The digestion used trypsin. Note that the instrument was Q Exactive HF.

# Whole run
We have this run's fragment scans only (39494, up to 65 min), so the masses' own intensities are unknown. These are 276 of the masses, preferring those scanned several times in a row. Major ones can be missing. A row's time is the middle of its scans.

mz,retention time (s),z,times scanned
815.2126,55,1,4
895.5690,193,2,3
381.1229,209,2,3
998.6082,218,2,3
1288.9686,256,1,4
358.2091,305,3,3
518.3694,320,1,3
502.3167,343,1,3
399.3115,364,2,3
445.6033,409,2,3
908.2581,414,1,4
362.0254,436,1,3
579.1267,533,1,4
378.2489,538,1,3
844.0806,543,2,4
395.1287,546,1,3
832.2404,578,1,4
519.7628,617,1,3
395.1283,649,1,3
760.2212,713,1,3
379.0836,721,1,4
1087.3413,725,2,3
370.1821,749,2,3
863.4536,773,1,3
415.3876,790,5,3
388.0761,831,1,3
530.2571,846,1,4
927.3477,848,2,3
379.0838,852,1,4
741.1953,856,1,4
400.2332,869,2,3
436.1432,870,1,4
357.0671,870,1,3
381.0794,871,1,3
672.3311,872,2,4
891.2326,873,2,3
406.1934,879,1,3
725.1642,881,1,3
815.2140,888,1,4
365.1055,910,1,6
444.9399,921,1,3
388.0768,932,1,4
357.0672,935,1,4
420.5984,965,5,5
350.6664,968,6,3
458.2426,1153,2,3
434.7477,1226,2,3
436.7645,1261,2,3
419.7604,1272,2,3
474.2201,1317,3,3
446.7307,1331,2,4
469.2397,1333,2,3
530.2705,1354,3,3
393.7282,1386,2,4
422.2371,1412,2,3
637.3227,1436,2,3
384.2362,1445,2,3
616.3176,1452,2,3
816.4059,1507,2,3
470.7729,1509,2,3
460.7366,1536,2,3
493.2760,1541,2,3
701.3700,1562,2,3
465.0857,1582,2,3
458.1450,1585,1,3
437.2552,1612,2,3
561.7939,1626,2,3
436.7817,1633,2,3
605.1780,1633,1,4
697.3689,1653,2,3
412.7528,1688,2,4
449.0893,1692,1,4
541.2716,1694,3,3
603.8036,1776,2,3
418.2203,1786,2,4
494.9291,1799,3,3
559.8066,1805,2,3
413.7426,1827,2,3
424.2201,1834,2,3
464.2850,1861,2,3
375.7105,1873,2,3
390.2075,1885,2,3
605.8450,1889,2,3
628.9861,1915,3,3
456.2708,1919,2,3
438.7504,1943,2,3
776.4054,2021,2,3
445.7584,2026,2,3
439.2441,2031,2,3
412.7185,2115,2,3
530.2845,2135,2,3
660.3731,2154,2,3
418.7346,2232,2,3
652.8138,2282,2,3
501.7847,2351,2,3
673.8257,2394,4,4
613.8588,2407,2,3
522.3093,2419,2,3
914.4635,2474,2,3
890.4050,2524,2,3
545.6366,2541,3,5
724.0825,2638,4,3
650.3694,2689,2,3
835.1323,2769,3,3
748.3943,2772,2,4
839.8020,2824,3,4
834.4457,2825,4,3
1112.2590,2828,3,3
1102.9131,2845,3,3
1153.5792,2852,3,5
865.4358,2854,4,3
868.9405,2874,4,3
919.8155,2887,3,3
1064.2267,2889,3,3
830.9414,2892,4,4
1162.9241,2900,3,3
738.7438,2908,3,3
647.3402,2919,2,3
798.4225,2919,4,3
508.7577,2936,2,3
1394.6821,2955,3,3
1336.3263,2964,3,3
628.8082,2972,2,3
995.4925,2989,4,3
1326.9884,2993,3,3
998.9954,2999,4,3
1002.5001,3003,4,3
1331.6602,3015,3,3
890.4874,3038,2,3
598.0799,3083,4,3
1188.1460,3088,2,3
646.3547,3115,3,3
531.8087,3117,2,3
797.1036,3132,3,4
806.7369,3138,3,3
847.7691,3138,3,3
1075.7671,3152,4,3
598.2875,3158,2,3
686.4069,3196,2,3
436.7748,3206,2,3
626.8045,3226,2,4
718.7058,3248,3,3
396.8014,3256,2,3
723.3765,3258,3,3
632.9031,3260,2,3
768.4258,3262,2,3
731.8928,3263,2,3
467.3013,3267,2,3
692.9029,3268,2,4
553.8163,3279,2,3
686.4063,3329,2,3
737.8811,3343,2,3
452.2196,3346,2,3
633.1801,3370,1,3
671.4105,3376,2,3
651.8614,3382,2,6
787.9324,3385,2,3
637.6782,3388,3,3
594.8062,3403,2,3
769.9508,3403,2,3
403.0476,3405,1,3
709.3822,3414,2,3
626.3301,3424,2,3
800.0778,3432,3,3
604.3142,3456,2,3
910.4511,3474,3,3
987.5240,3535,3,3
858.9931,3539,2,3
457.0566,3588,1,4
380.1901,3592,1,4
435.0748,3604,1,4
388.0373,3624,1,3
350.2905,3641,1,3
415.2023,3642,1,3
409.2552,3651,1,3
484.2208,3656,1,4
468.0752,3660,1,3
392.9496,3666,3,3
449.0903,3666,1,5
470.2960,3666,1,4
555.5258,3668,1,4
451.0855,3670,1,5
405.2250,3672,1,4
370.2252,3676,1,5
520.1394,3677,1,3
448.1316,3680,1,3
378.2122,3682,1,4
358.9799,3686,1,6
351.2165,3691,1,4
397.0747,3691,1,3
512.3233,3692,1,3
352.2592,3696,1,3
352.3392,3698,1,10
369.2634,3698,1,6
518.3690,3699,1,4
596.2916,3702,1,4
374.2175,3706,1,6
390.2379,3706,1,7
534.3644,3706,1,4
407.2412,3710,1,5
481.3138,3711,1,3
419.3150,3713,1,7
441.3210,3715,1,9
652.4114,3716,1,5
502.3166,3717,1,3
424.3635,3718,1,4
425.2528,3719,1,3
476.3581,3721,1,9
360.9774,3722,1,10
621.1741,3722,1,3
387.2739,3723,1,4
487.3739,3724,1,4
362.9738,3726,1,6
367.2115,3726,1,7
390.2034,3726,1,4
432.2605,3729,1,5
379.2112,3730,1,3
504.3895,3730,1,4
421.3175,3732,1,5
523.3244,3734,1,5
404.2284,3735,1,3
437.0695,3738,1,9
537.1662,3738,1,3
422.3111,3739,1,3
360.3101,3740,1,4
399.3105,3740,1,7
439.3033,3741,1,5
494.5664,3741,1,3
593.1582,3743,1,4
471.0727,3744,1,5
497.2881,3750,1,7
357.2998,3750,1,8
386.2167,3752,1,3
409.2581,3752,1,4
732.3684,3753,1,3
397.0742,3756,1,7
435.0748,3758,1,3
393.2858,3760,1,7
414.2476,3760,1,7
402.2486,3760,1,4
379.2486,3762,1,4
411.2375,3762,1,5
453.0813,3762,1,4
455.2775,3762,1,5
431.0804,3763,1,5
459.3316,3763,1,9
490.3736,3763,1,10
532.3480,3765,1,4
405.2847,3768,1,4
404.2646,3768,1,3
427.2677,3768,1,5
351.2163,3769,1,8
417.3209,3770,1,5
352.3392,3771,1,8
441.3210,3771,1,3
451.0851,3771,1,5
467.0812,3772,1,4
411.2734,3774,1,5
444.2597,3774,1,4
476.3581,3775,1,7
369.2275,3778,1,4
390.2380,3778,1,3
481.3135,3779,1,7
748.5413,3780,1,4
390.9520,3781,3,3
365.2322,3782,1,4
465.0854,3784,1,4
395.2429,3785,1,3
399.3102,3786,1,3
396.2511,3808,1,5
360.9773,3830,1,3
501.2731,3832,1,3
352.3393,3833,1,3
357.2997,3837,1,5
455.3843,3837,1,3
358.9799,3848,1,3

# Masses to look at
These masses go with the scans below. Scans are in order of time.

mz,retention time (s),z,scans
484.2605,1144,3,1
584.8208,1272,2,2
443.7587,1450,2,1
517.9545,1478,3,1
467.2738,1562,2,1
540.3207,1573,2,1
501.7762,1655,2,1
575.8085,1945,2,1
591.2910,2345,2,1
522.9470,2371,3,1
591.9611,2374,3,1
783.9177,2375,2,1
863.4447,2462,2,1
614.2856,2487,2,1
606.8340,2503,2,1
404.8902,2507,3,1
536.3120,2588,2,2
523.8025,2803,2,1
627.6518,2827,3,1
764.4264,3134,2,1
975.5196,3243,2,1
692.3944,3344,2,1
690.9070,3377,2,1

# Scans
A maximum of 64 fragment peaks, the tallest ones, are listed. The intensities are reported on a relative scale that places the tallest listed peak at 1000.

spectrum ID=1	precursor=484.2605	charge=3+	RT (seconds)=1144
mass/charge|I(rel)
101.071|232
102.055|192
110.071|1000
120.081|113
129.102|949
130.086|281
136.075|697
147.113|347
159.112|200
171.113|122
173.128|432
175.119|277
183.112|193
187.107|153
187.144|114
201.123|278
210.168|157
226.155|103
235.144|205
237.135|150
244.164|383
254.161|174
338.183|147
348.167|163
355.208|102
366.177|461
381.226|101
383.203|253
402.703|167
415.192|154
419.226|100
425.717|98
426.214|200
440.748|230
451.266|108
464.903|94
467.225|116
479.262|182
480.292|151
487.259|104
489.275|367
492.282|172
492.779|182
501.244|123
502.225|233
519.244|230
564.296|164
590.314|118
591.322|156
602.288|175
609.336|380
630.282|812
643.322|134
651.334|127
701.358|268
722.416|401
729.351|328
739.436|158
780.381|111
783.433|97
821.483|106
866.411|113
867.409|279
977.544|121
Annotation: 101.071 Q immonium | 102.055 E immonium | 110.071 H immonium | 129.102 y1-H2O | 130.086 y1-NH3 | 147.113 y1 | 226.155 y2-H2O | 244.164 y2 | 348.167 int. EVH-H2O | 366.177 int. EVH | 381.226 y3 | 415.192 b3 | 479.262 int. IEVH | 480.292 y4 | 502.225 b4 | 591.322 y5-H2O | 602.288 a5 | 609.336 y5 | 630.282 b5 | 701.358 a6 | 722.416 y6 | 729.351 b6 | 821.483 y7
Top hit: REESQVIEVHPK
How sure: confident

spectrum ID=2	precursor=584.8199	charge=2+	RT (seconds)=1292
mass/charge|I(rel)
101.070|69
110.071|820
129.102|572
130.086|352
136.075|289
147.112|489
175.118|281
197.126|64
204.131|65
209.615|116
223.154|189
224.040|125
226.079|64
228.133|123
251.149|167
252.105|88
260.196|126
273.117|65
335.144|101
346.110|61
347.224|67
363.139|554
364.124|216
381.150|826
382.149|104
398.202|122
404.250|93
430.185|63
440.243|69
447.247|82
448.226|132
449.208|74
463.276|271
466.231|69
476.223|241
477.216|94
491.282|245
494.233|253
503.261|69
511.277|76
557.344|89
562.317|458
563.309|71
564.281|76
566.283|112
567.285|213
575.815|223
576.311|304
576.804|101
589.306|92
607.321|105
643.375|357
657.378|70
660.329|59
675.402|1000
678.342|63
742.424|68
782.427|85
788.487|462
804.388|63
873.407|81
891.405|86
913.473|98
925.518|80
Annotation: 110.071 H immonium | 129.102 y1-H2O | 130.086 y1-NH3 | 147.112 y1 | 223.154 int. HI-CO | 226.079 b2-H2O | 251.149 int. HI | 260.196 y2 | 347.224 y3 | 363.139 b3-H2O | 364.124 b3-NH3 | 381.150 b3 | 404.250 y4 | 463.276 y9++ | 476.223 b4-H2O | 491.282 y5 | 494.233 b4 | 562.317 y6 | 575.815 precursor-H2O++ | 576.311 precursor-NH3++ | 589.306 b5-H2O | 607.321 b5 | 675.402 y7 | 788.487 y8
Top hit: ENHIIASGSIK
How sure: confident

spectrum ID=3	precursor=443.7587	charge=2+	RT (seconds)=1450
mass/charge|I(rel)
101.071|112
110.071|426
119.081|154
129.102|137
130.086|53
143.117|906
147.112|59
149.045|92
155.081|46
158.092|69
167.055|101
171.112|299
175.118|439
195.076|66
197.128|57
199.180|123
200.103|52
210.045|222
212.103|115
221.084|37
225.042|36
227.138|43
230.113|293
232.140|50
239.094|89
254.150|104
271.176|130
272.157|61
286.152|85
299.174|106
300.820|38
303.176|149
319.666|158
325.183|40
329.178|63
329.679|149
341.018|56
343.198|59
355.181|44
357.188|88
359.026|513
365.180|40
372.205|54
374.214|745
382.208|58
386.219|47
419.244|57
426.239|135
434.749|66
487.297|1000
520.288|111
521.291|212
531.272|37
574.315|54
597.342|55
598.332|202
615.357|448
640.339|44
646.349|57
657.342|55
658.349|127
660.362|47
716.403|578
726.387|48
Annotation: 101.071 Q immonium | 143.117 a2 | 158.092 y1-NH3 | 171.112 b2 | 175.118 y1 | 200.103 int. AQ | 212.103 int. TQ-H2O | 230.113 int. TQ | 254.150 b3-H2O | 272.157 b3 | 286.152 y2-NH3 | 303.176 y2 | 325.183 int. LTQ-H2O | 343.198 int. LTQ | 357.188 y3-NH3 | 374.214 y3 | 382.208 b4-H2O | 434.749 precursor-H2O++ | 487.297 y4 | 598.332 y5-NH3 | 615.357 y5 | 716.403 y6
Top hit: GLTQIAQR
How sure: confident

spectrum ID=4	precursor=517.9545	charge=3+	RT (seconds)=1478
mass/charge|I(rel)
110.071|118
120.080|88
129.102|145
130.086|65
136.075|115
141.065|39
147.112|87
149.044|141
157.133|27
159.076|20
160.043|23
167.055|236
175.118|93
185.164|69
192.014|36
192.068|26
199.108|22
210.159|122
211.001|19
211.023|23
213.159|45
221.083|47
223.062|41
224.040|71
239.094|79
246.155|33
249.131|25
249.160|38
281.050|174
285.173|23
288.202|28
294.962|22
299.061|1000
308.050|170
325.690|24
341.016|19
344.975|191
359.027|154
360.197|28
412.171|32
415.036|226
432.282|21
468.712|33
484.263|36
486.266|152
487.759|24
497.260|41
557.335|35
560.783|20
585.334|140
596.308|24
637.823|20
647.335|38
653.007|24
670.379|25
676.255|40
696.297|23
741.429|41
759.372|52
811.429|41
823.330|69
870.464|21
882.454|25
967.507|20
Annotation: 110.071 H immonium | 129.102 y1-H2O | 130.086 y1-NH3 | 147.112 y1 | 285.173 y5++ | 432.282 y4 | 484.263 y9++ | 486.266 b4 | 557.335 a5 | 560.783 b10++ | 585.334 b5 | 596.308 b11++ | 637.823 b12-H2O++ | 670.379 y6 | 741.429 y7 | 811.429 b7 | 870.464 y8 | 967.507 y9
Top hit: SRIEVPEATHATLK
How sure: confident

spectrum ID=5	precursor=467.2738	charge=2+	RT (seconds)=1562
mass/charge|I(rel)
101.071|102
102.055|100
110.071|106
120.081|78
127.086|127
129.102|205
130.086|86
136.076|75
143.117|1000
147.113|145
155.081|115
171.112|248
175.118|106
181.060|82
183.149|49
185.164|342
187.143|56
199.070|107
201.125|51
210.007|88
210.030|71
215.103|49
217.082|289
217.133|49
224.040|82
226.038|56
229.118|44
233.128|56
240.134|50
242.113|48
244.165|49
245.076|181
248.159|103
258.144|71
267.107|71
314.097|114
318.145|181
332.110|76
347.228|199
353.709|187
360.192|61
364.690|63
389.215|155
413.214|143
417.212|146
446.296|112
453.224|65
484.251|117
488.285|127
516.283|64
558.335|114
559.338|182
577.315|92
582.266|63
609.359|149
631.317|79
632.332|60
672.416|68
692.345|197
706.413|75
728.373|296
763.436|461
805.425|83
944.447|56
Annotation: 129.102 y1-H2O | 130.086 y1-NH3 | 136.076 Y immonium | 143.117 a2 | 147.113 y1 | 171.112 b2 | 248.159 y2 | 318.145 int. GPY | 347.228 y3 | 353.709 y6++ | 360.192 int. PYV | 417.212 int. VGPY | 446.296 y4 | 609.359 y5 | 706.413 y6 | 763.436 y7
Top hit: AVGPYVVTK
How sure: confident
Further peaks fit a co-eluting peptide: LVDESEPFAHEK (3+, m/z 467.56): 413.214 y3 | 484.251 y4 | 631.317 y5 | 728.373 y6 | 944.447 y8

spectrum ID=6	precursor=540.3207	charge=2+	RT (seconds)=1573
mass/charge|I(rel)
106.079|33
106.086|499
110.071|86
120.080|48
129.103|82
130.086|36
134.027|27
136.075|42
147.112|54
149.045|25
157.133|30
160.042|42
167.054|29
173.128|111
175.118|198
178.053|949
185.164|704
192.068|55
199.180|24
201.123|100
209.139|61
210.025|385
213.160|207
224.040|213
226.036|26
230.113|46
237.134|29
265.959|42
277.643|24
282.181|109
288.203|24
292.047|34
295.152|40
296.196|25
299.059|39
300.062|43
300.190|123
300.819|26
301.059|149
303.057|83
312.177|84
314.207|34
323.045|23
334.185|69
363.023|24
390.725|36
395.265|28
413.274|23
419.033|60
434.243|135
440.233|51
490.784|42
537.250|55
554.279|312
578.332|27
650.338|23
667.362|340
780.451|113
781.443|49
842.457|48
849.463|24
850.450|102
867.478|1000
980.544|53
Annotation: 110.071 H immonium | 173.128 int. IS-CO | 175.118 y1 | 185.164 a2 | 201.123 int. IS | 209.139 int. VH-CO | 213.160 b2 | 237.134 int. VH | 282.181 b3-H2O | 296.196 int. ISL-H2O | 300.190 b3 | 314.207 int. ISL | 334.185 y5++ | 390.725 y6++ | 395.265 b4-H2O | 413.274 b4 | 434.243 y7++ | 440.233 y3 | 490.784 y8++ | 650.338 y5-NH3 | 667.362 y5 | 780.451 y6 | 849.463 y7-H2O | 850.450 y7-NH3 | 867.478 y7
Top hit: VISLQVHQR
How sure: leaning

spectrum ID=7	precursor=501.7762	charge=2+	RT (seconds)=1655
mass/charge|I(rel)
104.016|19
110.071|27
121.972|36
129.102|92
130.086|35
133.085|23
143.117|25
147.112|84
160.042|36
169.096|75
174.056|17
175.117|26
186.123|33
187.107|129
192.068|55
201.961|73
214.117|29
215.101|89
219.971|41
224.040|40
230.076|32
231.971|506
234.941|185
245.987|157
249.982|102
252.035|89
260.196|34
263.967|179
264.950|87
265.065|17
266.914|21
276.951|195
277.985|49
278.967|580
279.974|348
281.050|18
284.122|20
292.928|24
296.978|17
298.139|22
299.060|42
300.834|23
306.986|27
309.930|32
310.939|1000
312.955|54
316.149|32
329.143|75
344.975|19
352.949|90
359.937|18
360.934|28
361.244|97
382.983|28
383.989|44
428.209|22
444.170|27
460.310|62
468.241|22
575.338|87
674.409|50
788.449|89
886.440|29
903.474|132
Annotation: 129.102 y1-H2O | 130.086 y1-NH3 | 147.112 y1 | 187.107 a2 | 215.101 b2 | 260.196 y2 | 329.143 b3 | 361.244 y3 | 428.209 b4 | 460.310 y4 | 575.338 y5 | 674.409 y6 | 788.449 y7 | 886.440 y8-NH3 | 903.474 y8
Top hit: VDNVDVTIK
How sure: confident

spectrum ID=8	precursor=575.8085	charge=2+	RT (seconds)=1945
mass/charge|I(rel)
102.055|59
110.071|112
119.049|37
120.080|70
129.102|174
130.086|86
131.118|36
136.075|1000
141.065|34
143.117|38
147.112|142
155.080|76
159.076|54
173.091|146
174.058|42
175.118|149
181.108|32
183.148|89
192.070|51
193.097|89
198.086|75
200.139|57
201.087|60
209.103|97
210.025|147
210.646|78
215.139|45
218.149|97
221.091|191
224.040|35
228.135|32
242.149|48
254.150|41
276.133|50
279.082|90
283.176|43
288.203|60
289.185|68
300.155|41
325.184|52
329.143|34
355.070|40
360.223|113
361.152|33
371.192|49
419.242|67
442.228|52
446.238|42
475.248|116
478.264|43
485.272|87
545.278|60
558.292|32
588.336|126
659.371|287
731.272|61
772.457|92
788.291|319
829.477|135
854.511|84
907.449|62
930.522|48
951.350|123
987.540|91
Annotation: 129.102 y1-H2O | 130.086 y1-NH3 | 136.075 Y immonium | 141.065 int. GT-H2O | 147.112 y1 | 159.076 int. GT | 193.097 a2 | 200.139 y2-H2O | 218.149 y2 | 221.091 b2 | 242.149 int. GLA | 289.185 y3 | 300.155 int. ALD | 329.143 int. DAAA | 360.223 y4 | 361.152 b4-H2O | 371.192 int. ALDA | 475.248 y5 | 485.272 y11-H2O++ | 588.336 y6 | 659.371 y7 | 772.457 y8 | 829.477 y9 | 930.522 y10 | 987.540 y11
Top hit: YGTGLALDAAAK
How sure: confident

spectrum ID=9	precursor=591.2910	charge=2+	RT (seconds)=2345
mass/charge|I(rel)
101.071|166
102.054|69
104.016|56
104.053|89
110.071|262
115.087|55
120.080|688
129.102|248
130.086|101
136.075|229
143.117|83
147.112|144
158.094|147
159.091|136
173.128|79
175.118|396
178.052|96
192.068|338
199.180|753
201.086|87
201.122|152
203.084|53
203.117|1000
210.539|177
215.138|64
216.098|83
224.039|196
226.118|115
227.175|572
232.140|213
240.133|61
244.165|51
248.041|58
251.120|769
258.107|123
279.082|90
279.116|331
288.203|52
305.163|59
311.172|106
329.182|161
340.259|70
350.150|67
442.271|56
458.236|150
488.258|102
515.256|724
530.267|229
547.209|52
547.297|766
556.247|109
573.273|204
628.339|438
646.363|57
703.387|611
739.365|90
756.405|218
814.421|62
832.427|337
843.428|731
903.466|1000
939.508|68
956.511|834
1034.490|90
Annotation: 101.071 Q immonium | 102.054 E immonium | 104.053 M immonium | 120.080 F immonium | 158.094 y1-NH3 | 175.118 y1 | 251.120 a2 | 258.107 int. AEG | 279.116 b2 | 305.163 y2-NH3 | 350.150 b3 | 530.267 y4-NH3 | 547.297 y4 | 646.363 y5 | 703.387 y6 | 814.421 y7-H2O | 832.427 y7 | 903.466 y8
Top hit: FMAEGVPQFR
How sure: confident
Further peaks fit a co-eluting peptide: LILSQLGPEGR (2+, m/z 591.85): 227.175 b2 | 232.140 y2 | 340.259 b3 | 458.236 y4 | 515.256 y5 | 628.339 y6 | 843.428 y8 | 956.511 y9

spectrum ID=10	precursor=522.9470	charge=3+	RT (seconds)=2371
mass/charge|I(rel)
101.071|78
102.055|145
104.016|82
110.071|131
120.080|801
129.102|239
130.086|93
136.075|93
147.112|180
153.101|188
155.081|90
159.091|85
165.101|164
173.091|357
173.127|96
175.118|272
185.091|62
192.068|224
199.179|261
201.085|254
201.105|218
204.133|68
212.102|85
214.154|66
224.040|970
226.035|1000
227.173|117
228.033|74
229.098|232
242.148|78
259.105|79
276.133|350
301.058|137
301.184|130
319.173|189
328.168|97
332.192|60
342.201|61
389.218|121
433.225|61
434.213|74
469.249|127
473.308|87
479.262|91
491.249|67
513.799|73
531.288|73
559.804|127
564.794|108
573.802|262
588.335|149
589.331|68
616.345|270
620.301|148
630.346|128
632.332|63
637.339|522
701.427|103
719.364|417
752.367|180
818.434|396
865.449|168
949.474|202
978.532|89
Annotation: 101.071 Q immonium | 102.055 E immonium | 110.071 H immonium | 120.080 F immonium | 129.102 y1-H2O | 130.086 y1-NH3 | 147.112 y1 | 173.091 a2 | 201.085 b2 | 204.133 y2 | 319.173 y6++ | 332.192 y3 | 342.201 int. IID | 389.218 int. FQI | 433.225 y8++ | 434.213 int. PAHQ | 469.249 y4 | 637.339 y6 | 752.367 y7 | 865.449 y8 | 978.532 y9
Top hit: AEFQIIIDPAHQGK
How sure: confident

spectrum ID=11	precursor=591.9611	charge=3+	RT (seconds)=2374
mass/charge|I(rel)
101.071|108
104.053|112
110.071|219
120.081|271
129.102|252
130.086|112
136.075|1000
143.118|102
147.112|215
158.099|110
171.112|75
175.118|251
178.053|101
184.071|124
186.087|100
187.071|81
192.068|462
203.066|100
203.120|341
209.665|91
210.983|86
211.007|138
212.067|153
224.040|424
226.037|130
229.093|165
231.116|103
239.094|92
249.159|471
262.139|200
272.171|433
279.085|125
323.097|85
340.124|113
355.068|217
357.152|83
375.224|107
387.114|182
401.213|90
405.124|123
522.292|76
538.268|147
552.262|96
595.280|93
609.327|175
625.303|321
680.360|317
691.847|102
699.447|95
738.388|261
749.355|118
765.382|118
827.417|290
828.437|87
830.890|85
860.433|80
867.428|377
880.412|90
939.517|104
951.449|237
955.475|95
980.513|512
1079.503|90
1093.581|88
Annotation: 110.071 H immonium | 136.075 Y immonium | 175.118 y1 | 249.159 a2 | 272.171 y2 | 401.213 y3 | 405.124 int. DSDS | 538.268 y4 | 625.303 y5 | 691.847 y12++ | 738.388 y6 | 749.355 y13++ | 830.890 y14++ | 867.428 y7 | 980.513 y8
Top hit: IYDSDSILELSHEPR
How sure: confident

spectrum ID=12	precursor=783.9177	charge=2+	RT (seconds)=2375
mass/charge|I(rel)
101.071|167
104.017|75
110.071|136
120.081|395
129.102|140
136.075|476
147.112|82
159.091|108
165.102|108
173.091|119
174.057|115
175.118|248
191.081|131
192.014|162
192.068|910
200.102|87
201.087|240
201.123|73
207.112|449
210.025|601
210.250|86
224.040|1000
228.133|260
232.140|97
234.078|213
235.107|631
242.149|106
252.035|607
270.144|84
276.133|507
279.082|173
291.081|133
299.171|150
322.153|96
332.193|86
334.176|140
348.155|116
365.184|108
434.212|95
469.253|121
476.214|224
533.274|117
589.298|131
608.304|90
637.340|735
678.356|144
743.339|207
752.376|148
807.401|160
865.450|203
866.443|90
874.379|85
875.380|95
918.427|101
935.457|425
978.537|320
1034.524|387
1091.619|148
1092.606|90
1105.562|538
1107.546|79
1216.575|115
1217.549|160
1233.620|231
The same neutral mass as scan 10, in a different charge state and at about the same time. Recurring here: that scan's b2, y1, y3, y4, y6, y7, y8 and y9.
Annotation: 101.071 Q immonium | 110.071 H immonium | 120.081 F immonium | 129.102 y1-H2O | 147.112 y1 | 173.091 a2 | 201.087 b2 | 332.193 y3 | 348.155 b3 | 434.212 int. PAHQ | 469.253 y4 | 476.214 b4 | 589.298 b5 | 637.340 y6 | 752.376 y7 | 865.450 y8 | 978.537 y9 | 1091.619 y10
Top hit: AEFQIIIDPAHQGK
How sure: confident

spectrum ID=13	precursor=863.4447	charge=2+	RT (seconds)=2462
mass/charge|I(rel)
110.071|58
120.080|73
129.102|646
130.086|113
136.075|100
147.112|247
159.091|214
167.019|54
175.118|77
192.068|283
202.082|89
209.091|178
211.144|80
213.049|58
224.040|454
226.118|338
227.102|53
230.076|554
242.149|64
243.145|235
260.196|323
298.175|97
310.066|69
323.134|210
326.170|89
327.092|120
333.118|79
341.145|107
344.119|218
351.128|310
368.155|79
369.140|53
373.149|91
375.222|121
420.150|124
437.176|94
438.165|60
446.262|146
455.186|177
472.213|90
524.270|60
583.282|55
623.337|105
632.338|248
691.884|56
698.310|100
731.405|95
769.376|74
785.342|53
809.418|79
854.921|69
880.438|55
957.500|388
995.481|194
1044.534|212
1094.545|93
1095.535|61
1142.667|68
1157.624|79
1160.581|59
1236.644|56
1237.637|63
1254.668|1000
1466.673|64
Annotation: 129.102 y1-H2O | 130.086 y1-NH3 | 147.112 y1 | 159.091 W immonium | 202.082 a2 | 209.091 int. PE-H2O | 211.144 int. PL | 213.049 b2-NH3 | 227.102 int. PE | 230.076 b2 | 243.145 int. NK | 260.196 y2 | 298.175 int. PLS | 326.170 int. PEV | 327.092 b3-NH3 | 344.119 b3 | 373.149 int. WAD | 375.222 y3 | 446.262 y4 | 455.186 b4-NH3 | 472.213 b4 | 524.270 int. PLSPE | 583.282 int. PEVWA | 623.337 int. PLSPEV | 632.338 y5 | 691.884 y12++ | 698.310 int. PEVWAD | 731.405 y6 | 769.376 b7 | 854.921 precursor-NH3++ | 957.500 y8 | 995.481 b9 | 1044.534 y9 | 1094.545 b10 | 1157.624 y10 | 1237.637 y11-NH3 | 1254.668 y11 | 1466.673 b13
Top hit: NDNKPLSPEVWADLK
How sure: confident

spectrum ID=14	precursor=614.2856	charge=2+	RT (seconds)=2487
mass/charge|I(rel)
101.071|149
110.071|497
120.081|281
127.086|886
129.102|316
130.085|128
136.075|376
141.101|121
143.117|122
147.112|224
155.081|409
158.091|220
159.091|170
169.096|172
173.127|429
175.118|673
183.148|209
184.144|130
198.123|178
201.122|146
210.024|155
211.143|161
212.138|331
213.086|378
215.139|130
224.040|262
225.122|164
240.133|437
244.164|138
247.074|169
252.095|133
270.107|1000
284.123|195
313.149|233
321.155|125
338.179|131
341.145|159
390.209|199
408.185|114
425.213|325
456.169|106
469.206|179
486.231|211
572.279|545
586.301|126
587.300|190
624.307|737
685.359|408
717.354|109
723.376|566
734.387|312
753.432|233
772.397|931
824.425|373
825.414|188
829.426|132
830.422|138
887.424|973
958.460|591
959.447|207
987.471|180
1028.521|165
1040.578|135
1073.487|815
Annotation: 120.081 F immonium | 127.086 a2 | 136.075 Y immonium | 155.081 b2 | 158.091 y1-NH3 | 173.127 int. SL-CO | 175.118 y1 | 201.122 int. SL | 213.086 int. PD | 252.095 b3-H2O | 270.107 b3 | 284.123 int. PDA | 313.149 a4 | 321.155 y2-NH3 | 338.179 y2 | 341.145 b4 | 408.185 y3-NH3 | 425.213 y3 | 456.169 b5 | 572.279 y4 | 685.359 y5 | 772.397 y6 | 887.424 y7 | 958.460 y8 | 1073.487 y9
Top hit: GPDADSLFSYR
How sure: confident

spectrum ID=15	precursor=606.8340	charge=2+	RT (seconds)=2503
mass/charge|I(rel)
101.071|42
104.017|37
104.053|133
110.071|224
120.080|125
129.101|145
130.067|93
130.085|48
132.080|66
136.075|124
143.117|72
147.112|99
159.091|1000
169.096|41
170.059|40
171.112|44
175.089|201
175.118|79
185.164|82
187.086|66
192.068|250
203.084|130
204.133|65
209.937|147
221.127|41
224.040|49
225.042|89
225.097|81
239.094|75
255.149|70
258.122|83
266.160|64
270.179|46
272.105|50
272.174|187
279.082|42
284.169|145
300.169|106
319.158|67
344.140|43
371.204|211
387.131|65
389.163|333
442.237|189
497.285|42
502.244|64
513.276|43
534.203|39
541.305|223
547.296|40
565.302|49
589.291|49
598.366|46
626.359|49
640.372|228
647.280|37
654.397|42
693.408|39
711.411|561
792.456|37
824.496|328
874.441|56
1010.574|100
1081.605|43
Annotation: 104.053 M immonium | 110.071 H immonium | 129.101 y1-H2O | 130.085 y1-NH3 | 143.117 int. AV-CO | 147.112 y1 | 159.091 W immonium | 171.112 int. AV | 175.089 a2 | 203.084 b2 | 225.097 int. SH | 258.122 int. AW | 266.160 y2-H2O | 270.179 int. AVV | 272.174 int. WL-CO | 284.169 y2 | 300.169 int. WL | 371.204 y3 | 389.163 b3 | 442.237 y4 | 502.244 b4 | 541.305 y5 | 640.372 y6 | 693.408 y7-H2O | 711.411 y7 | 824.496 y8 | 1010.574 y9 | 1081.605 y10
Top hit: MAWLAVVASHK
How sure: confident

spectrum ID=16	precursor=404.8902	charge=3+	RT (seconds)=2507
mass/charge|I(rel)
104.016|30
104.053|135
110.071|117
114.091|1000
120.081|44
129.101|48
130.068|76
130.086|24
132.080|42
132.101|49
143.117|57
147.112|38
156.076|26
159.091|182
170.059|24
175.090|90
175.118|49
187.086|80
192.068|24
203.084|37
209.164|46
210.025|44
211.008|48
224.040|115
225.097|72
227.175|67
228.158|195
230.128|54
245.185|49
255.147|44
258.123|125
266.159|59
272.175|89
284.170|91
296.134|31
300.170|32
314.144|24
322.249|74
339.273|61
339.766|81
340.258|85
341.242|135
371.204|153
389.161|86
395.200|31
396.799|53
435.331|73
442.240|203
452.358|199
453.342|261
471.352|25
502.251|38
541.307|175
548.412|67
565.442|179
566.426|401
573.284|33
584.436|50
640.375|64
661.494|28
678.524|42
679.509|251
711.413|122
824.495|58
Same neutral mass as scan 15, at another charge and at about the same time. Shared peaks include that scan's y1, y2, y3, y4, y5, y6, y7 and y8.
Annotation: 104.053 M immonium | 110.071 H immonium | 129.101 y1-H2O | 130.086 y1-NH3 | 147.112 y1 | 159.091 W immonium | 175.090 a2 | 203.084 b2 | 266.159 y2-H2O | 284.170 y2 | 296.134 int. ASH | 371.204 y3 | 389.161 b3 | 395.200 int. VASH | 442.240 y4 | 502.251 b4 | 541.307 y5 | 573.284 b5 | 640.375 y6 | 711.413 y7 | 824.495 y8
Top hit: MAWLAVVASHK
How sure: confident

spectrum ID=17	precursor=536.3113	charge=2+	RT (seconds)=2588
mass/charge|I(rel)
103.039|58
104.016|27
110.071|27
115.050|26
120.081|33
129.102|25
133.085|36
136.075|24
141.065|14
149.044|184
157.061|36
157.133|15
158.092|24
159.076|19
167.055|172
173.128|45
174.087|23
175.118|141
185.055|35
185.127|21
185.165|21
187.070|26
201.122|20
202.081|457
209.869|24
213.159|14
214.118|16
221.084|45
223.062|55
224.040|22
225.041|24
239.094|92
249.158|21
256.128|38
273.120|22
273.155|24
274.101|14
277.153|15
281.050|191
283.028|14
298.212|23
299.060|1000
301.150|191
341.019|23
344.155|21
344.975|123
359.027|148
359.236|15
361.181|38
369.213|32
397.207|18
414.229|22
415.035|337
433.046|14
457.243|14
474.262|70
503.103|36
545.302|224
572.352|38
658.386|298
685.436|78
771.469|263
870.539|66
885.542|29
Annotation: 158.092 y1-NH3 | 174.087 a2 | 175.118 y1 | 185.055 b2-NH3 | 202.081 b2 | 273.120 y2-NH3 | 273.155 y5++ | 298.212 int. LLA | 301.150 b3 | 344.155 y3-NH3 | 361.181 y3 | 397.207 b4-NH3 | 414.229 b4 | 457.243 y4-NH3 | 474.262 y4 | 545.302 y5 | 658.386 y6 | 771.469 y7 | 870.539 y8
Top hit: SNVLLAIADR
How sure: confident

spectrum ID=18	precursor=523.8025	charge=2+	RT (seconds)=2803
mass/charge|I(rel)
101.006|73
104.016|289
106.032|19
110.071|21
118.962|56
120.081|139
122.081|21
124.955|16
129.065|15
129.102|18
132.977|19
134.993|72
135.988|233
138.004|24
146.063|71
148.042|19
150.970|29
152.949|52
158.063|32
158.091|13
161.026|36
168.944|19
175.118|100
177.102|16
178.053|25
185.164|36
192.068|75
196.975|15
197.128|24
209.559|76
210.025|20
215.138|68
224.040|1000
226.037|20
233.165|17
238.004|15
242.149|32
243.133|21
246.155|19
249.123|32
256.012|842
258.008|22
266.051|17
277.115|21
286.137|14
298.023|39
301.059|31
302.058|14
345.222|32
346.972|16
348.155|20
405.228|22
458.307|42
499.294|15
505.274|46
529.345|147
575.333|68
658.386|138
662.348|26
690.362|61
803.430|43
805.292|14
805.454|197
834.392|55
Annotation: 120.081 F immonium | 129.065 b2 | 158.091 y1-NH3 | 175.118 y1 | 242.149 b3 | 246.155 y2 | 345.222 y3 | 458.307 y4 | 529.345 y5 | 658.386 y6 | 805.454 y7
Top hit: AGIFEAIVAR
How sure: confident

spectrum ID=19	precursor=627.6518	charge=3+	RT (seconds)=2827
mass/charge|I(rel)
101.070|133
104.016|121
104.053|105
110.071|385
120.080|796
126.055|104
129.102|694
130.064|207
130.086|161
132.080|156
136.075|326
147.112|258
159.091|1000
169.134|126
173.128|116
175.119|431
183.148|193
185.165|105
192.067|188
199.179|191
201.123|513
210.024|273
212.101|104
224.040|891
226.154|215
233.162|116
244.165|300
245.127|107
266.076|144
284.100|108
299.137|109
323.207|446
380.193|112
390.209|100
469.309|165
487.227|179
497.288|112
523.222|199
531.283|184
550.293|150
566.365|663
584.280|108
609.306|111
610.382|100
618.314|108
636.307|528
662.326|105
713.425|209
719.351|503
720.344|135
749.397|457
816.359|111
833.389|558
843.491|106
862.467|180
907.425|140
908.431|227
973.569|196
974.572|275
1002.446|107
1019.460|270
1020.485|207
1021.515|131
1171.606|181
Annotation: 101.070 Q immonium | 104.053 M immonium | 110.071 H immonium | 159.091 W immonium | 175.119 y1 | 523.222 b5 | 531.283 y4 | 636.307 b6 | 662.326 y5 | 719.351 y6 | 749.397 b7 | 816.359 y7-NH3 | 833.389 y7 | 862.467 b8 | 1002.446 y8-NH3 | 1019.460 y8
Top hit: AQHADLILWNGMNLER
How sure: confident

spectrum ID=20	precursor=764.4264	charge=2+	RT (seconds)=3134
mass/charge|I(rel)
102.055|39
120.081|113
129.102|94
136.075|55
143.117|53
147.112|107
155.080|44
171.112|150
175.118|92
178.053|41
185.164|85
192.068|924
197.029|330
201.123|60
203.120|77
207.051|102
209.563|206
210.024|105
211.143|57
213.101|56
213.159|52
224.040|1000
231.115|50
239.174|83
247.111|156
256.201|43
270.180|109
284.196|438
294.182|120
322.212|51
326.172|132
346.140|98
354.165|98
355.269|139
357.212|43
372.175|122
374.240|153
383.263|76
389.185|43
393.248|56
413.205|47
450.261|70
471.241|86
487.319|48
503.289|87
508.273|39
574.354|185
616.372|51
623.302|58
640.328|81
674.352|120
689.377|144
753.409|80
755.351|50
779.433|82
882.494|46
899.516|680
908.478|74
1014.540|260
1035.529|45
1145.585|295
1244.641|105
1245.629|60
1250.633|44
Annotation: 129.102 y1-H2O | 143.117 a2 | 147.112 y1 | 171.112 b2 | 256.201 a3 | 270.180 int. GIV | 284.196 b3 | 326.172 int. DPI | 346.140 int. VMD | 355.269 a4 | 357.212 y3-NH3 | 374.240 y3 | 383.263 b4 | 450.261 y8++ | 487.319 y4 | 574.354 y5 | 640.328 int. PIDSIN | 689.377 y6 | 882.494 y8-NH3 | 899.516 y8 | 1014.540 y9 | 1145.585 y10 | 1244.641 y11 | 1250.633 b12-H2O
Top hit: LGIVMDPIDSINIK
How sure: confident

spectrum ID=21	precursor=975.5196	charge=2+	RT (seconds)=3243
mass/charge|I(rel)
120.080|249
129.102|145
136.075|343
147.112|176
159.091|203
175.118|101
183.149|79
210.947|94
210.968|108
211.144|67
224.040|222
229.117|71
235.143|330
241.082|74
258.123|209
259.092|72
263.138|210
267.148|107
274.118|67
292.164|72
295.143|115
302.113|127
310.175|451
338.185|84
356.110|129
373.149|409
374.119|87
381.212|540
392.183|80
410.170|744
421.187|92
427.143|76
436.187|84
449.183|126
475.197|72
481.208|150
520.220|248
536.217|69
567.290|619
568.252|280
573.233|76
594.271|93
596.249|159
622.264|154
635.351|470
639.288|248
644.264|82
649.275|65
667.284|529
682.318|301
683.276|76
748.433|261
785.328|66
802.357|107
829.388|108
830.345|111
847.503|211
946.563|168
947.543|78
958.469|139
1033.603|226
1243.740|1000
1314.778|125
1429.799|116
Annotation: 136.075 Y immonium | 175.118 y1 | 235.143 a2 | 263.138 b2 | 338.185 y2 | 356.110 int. EED-H2O | 374.119 int. EED | 392.183 b3 | 635.351 y5 | 748.433 y6 | 847.503 y7 | 946.563 y8 | 1033.603 y9 | 1243.740 y11 | 1314.778 y12 | 1429.799 y13
Top hit: YVEEDAPLSVVLPTVYR
How sure: fairly confident

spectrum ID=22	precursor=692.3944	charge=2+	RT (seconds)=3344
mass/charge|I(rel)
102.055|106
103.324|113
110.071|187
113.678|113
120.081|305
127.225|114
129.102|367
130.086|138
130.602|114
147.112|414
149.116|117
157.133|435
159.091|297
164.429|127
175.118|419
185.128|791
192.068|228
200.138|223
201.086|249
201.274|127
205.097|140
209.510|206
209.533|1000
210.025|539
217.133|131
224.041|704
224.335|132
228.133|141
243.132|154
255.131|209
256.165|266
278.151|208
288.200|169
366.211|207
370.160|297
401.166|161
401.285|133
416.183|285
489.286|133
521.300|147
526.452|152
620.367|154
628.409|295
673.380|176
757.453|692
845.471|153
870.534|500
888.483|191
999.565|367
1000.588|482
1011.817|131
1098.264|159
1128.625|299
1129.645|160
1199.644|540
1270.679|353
Annotation: 102.055 E immonium | 157.133 a2 | 175.118 y1 | 185.128 b2 | 256.165 b3 | 288.200 y2 | 401.166 int. AAEE | 401.285 y3 | 628.409 y5 | 757.453 y6 | 870.534 y7 | 999.565 y8 | 1128.625 y9 | 1199.644 y10 | 1270.679 y11
Top hit: IAAEEIENLLLR
How sure: confident

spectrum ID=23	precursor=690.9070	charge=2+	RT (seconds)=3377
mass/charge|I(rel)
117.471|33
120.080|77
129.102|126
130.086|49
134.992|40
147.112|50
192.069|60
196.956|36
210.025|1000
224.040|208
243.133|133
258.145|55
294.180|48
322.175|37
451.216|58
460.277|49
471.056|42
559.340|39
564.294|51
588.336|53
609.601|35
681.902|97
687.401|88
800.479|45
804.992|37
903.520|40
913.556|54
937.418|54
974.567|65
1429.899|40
Annotation: 129.102 y1-H2O | 130.086 y1-NH3 | 147.112 y1 | 258.145 y2-H2O | 322.175 b3-NH3 | 451.216 b4-NH3 | 460.277 y4 | 564.294 b5-NH3 | 588.336 y5 | 681.902 precursor-H2O++ | 687.401 y6 | 800.479 y7 | 903.520 b8-H2O | 913.556 y8 | 974.567 b9-H2O
Top hit: QPLELIVQAIEK
How sure: confident

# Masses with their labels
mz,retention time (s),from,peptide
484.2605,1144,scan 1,REESQVIEVHPK
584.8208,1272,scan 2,ENHIIASGSIK
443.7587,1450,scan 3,GLTQIAQR
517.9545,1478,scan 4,SRIEVPEATHATLK
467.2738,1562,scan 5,AVGPYVVTK
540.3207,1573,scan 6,VISLQVHQR (uncertain)
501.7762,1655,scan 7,VDNVDVTIK
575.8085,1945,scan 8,YGTGLALDAAAK
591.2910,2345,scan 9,FMAEGVPQFR
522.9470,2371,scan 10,AEFQIIIDPAHQGK
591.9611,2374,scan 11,IYDSDSILELSHEPR
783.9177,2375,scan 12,AEFQIIIDPAHQGK
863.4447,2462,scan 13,NDNKPLSPEVWADLK
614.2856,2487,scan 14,GPDADSLFSYR
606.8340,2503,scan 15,MAWLAVVASHK
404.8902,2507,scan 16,MAWLAVVASHK
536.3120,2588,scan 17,SNVLLAIADR
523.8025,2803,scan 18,AGIFEAIVAR
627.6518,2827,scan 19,AQHADLILWNGMNLER
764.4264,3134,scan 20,LGIVMDPIDSINIK
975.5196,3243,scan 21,YVEEDAPLSVVLPTVYR
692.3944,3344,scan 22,IAAEEIENLLLR
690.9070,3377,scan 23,QPLELIVQAIEK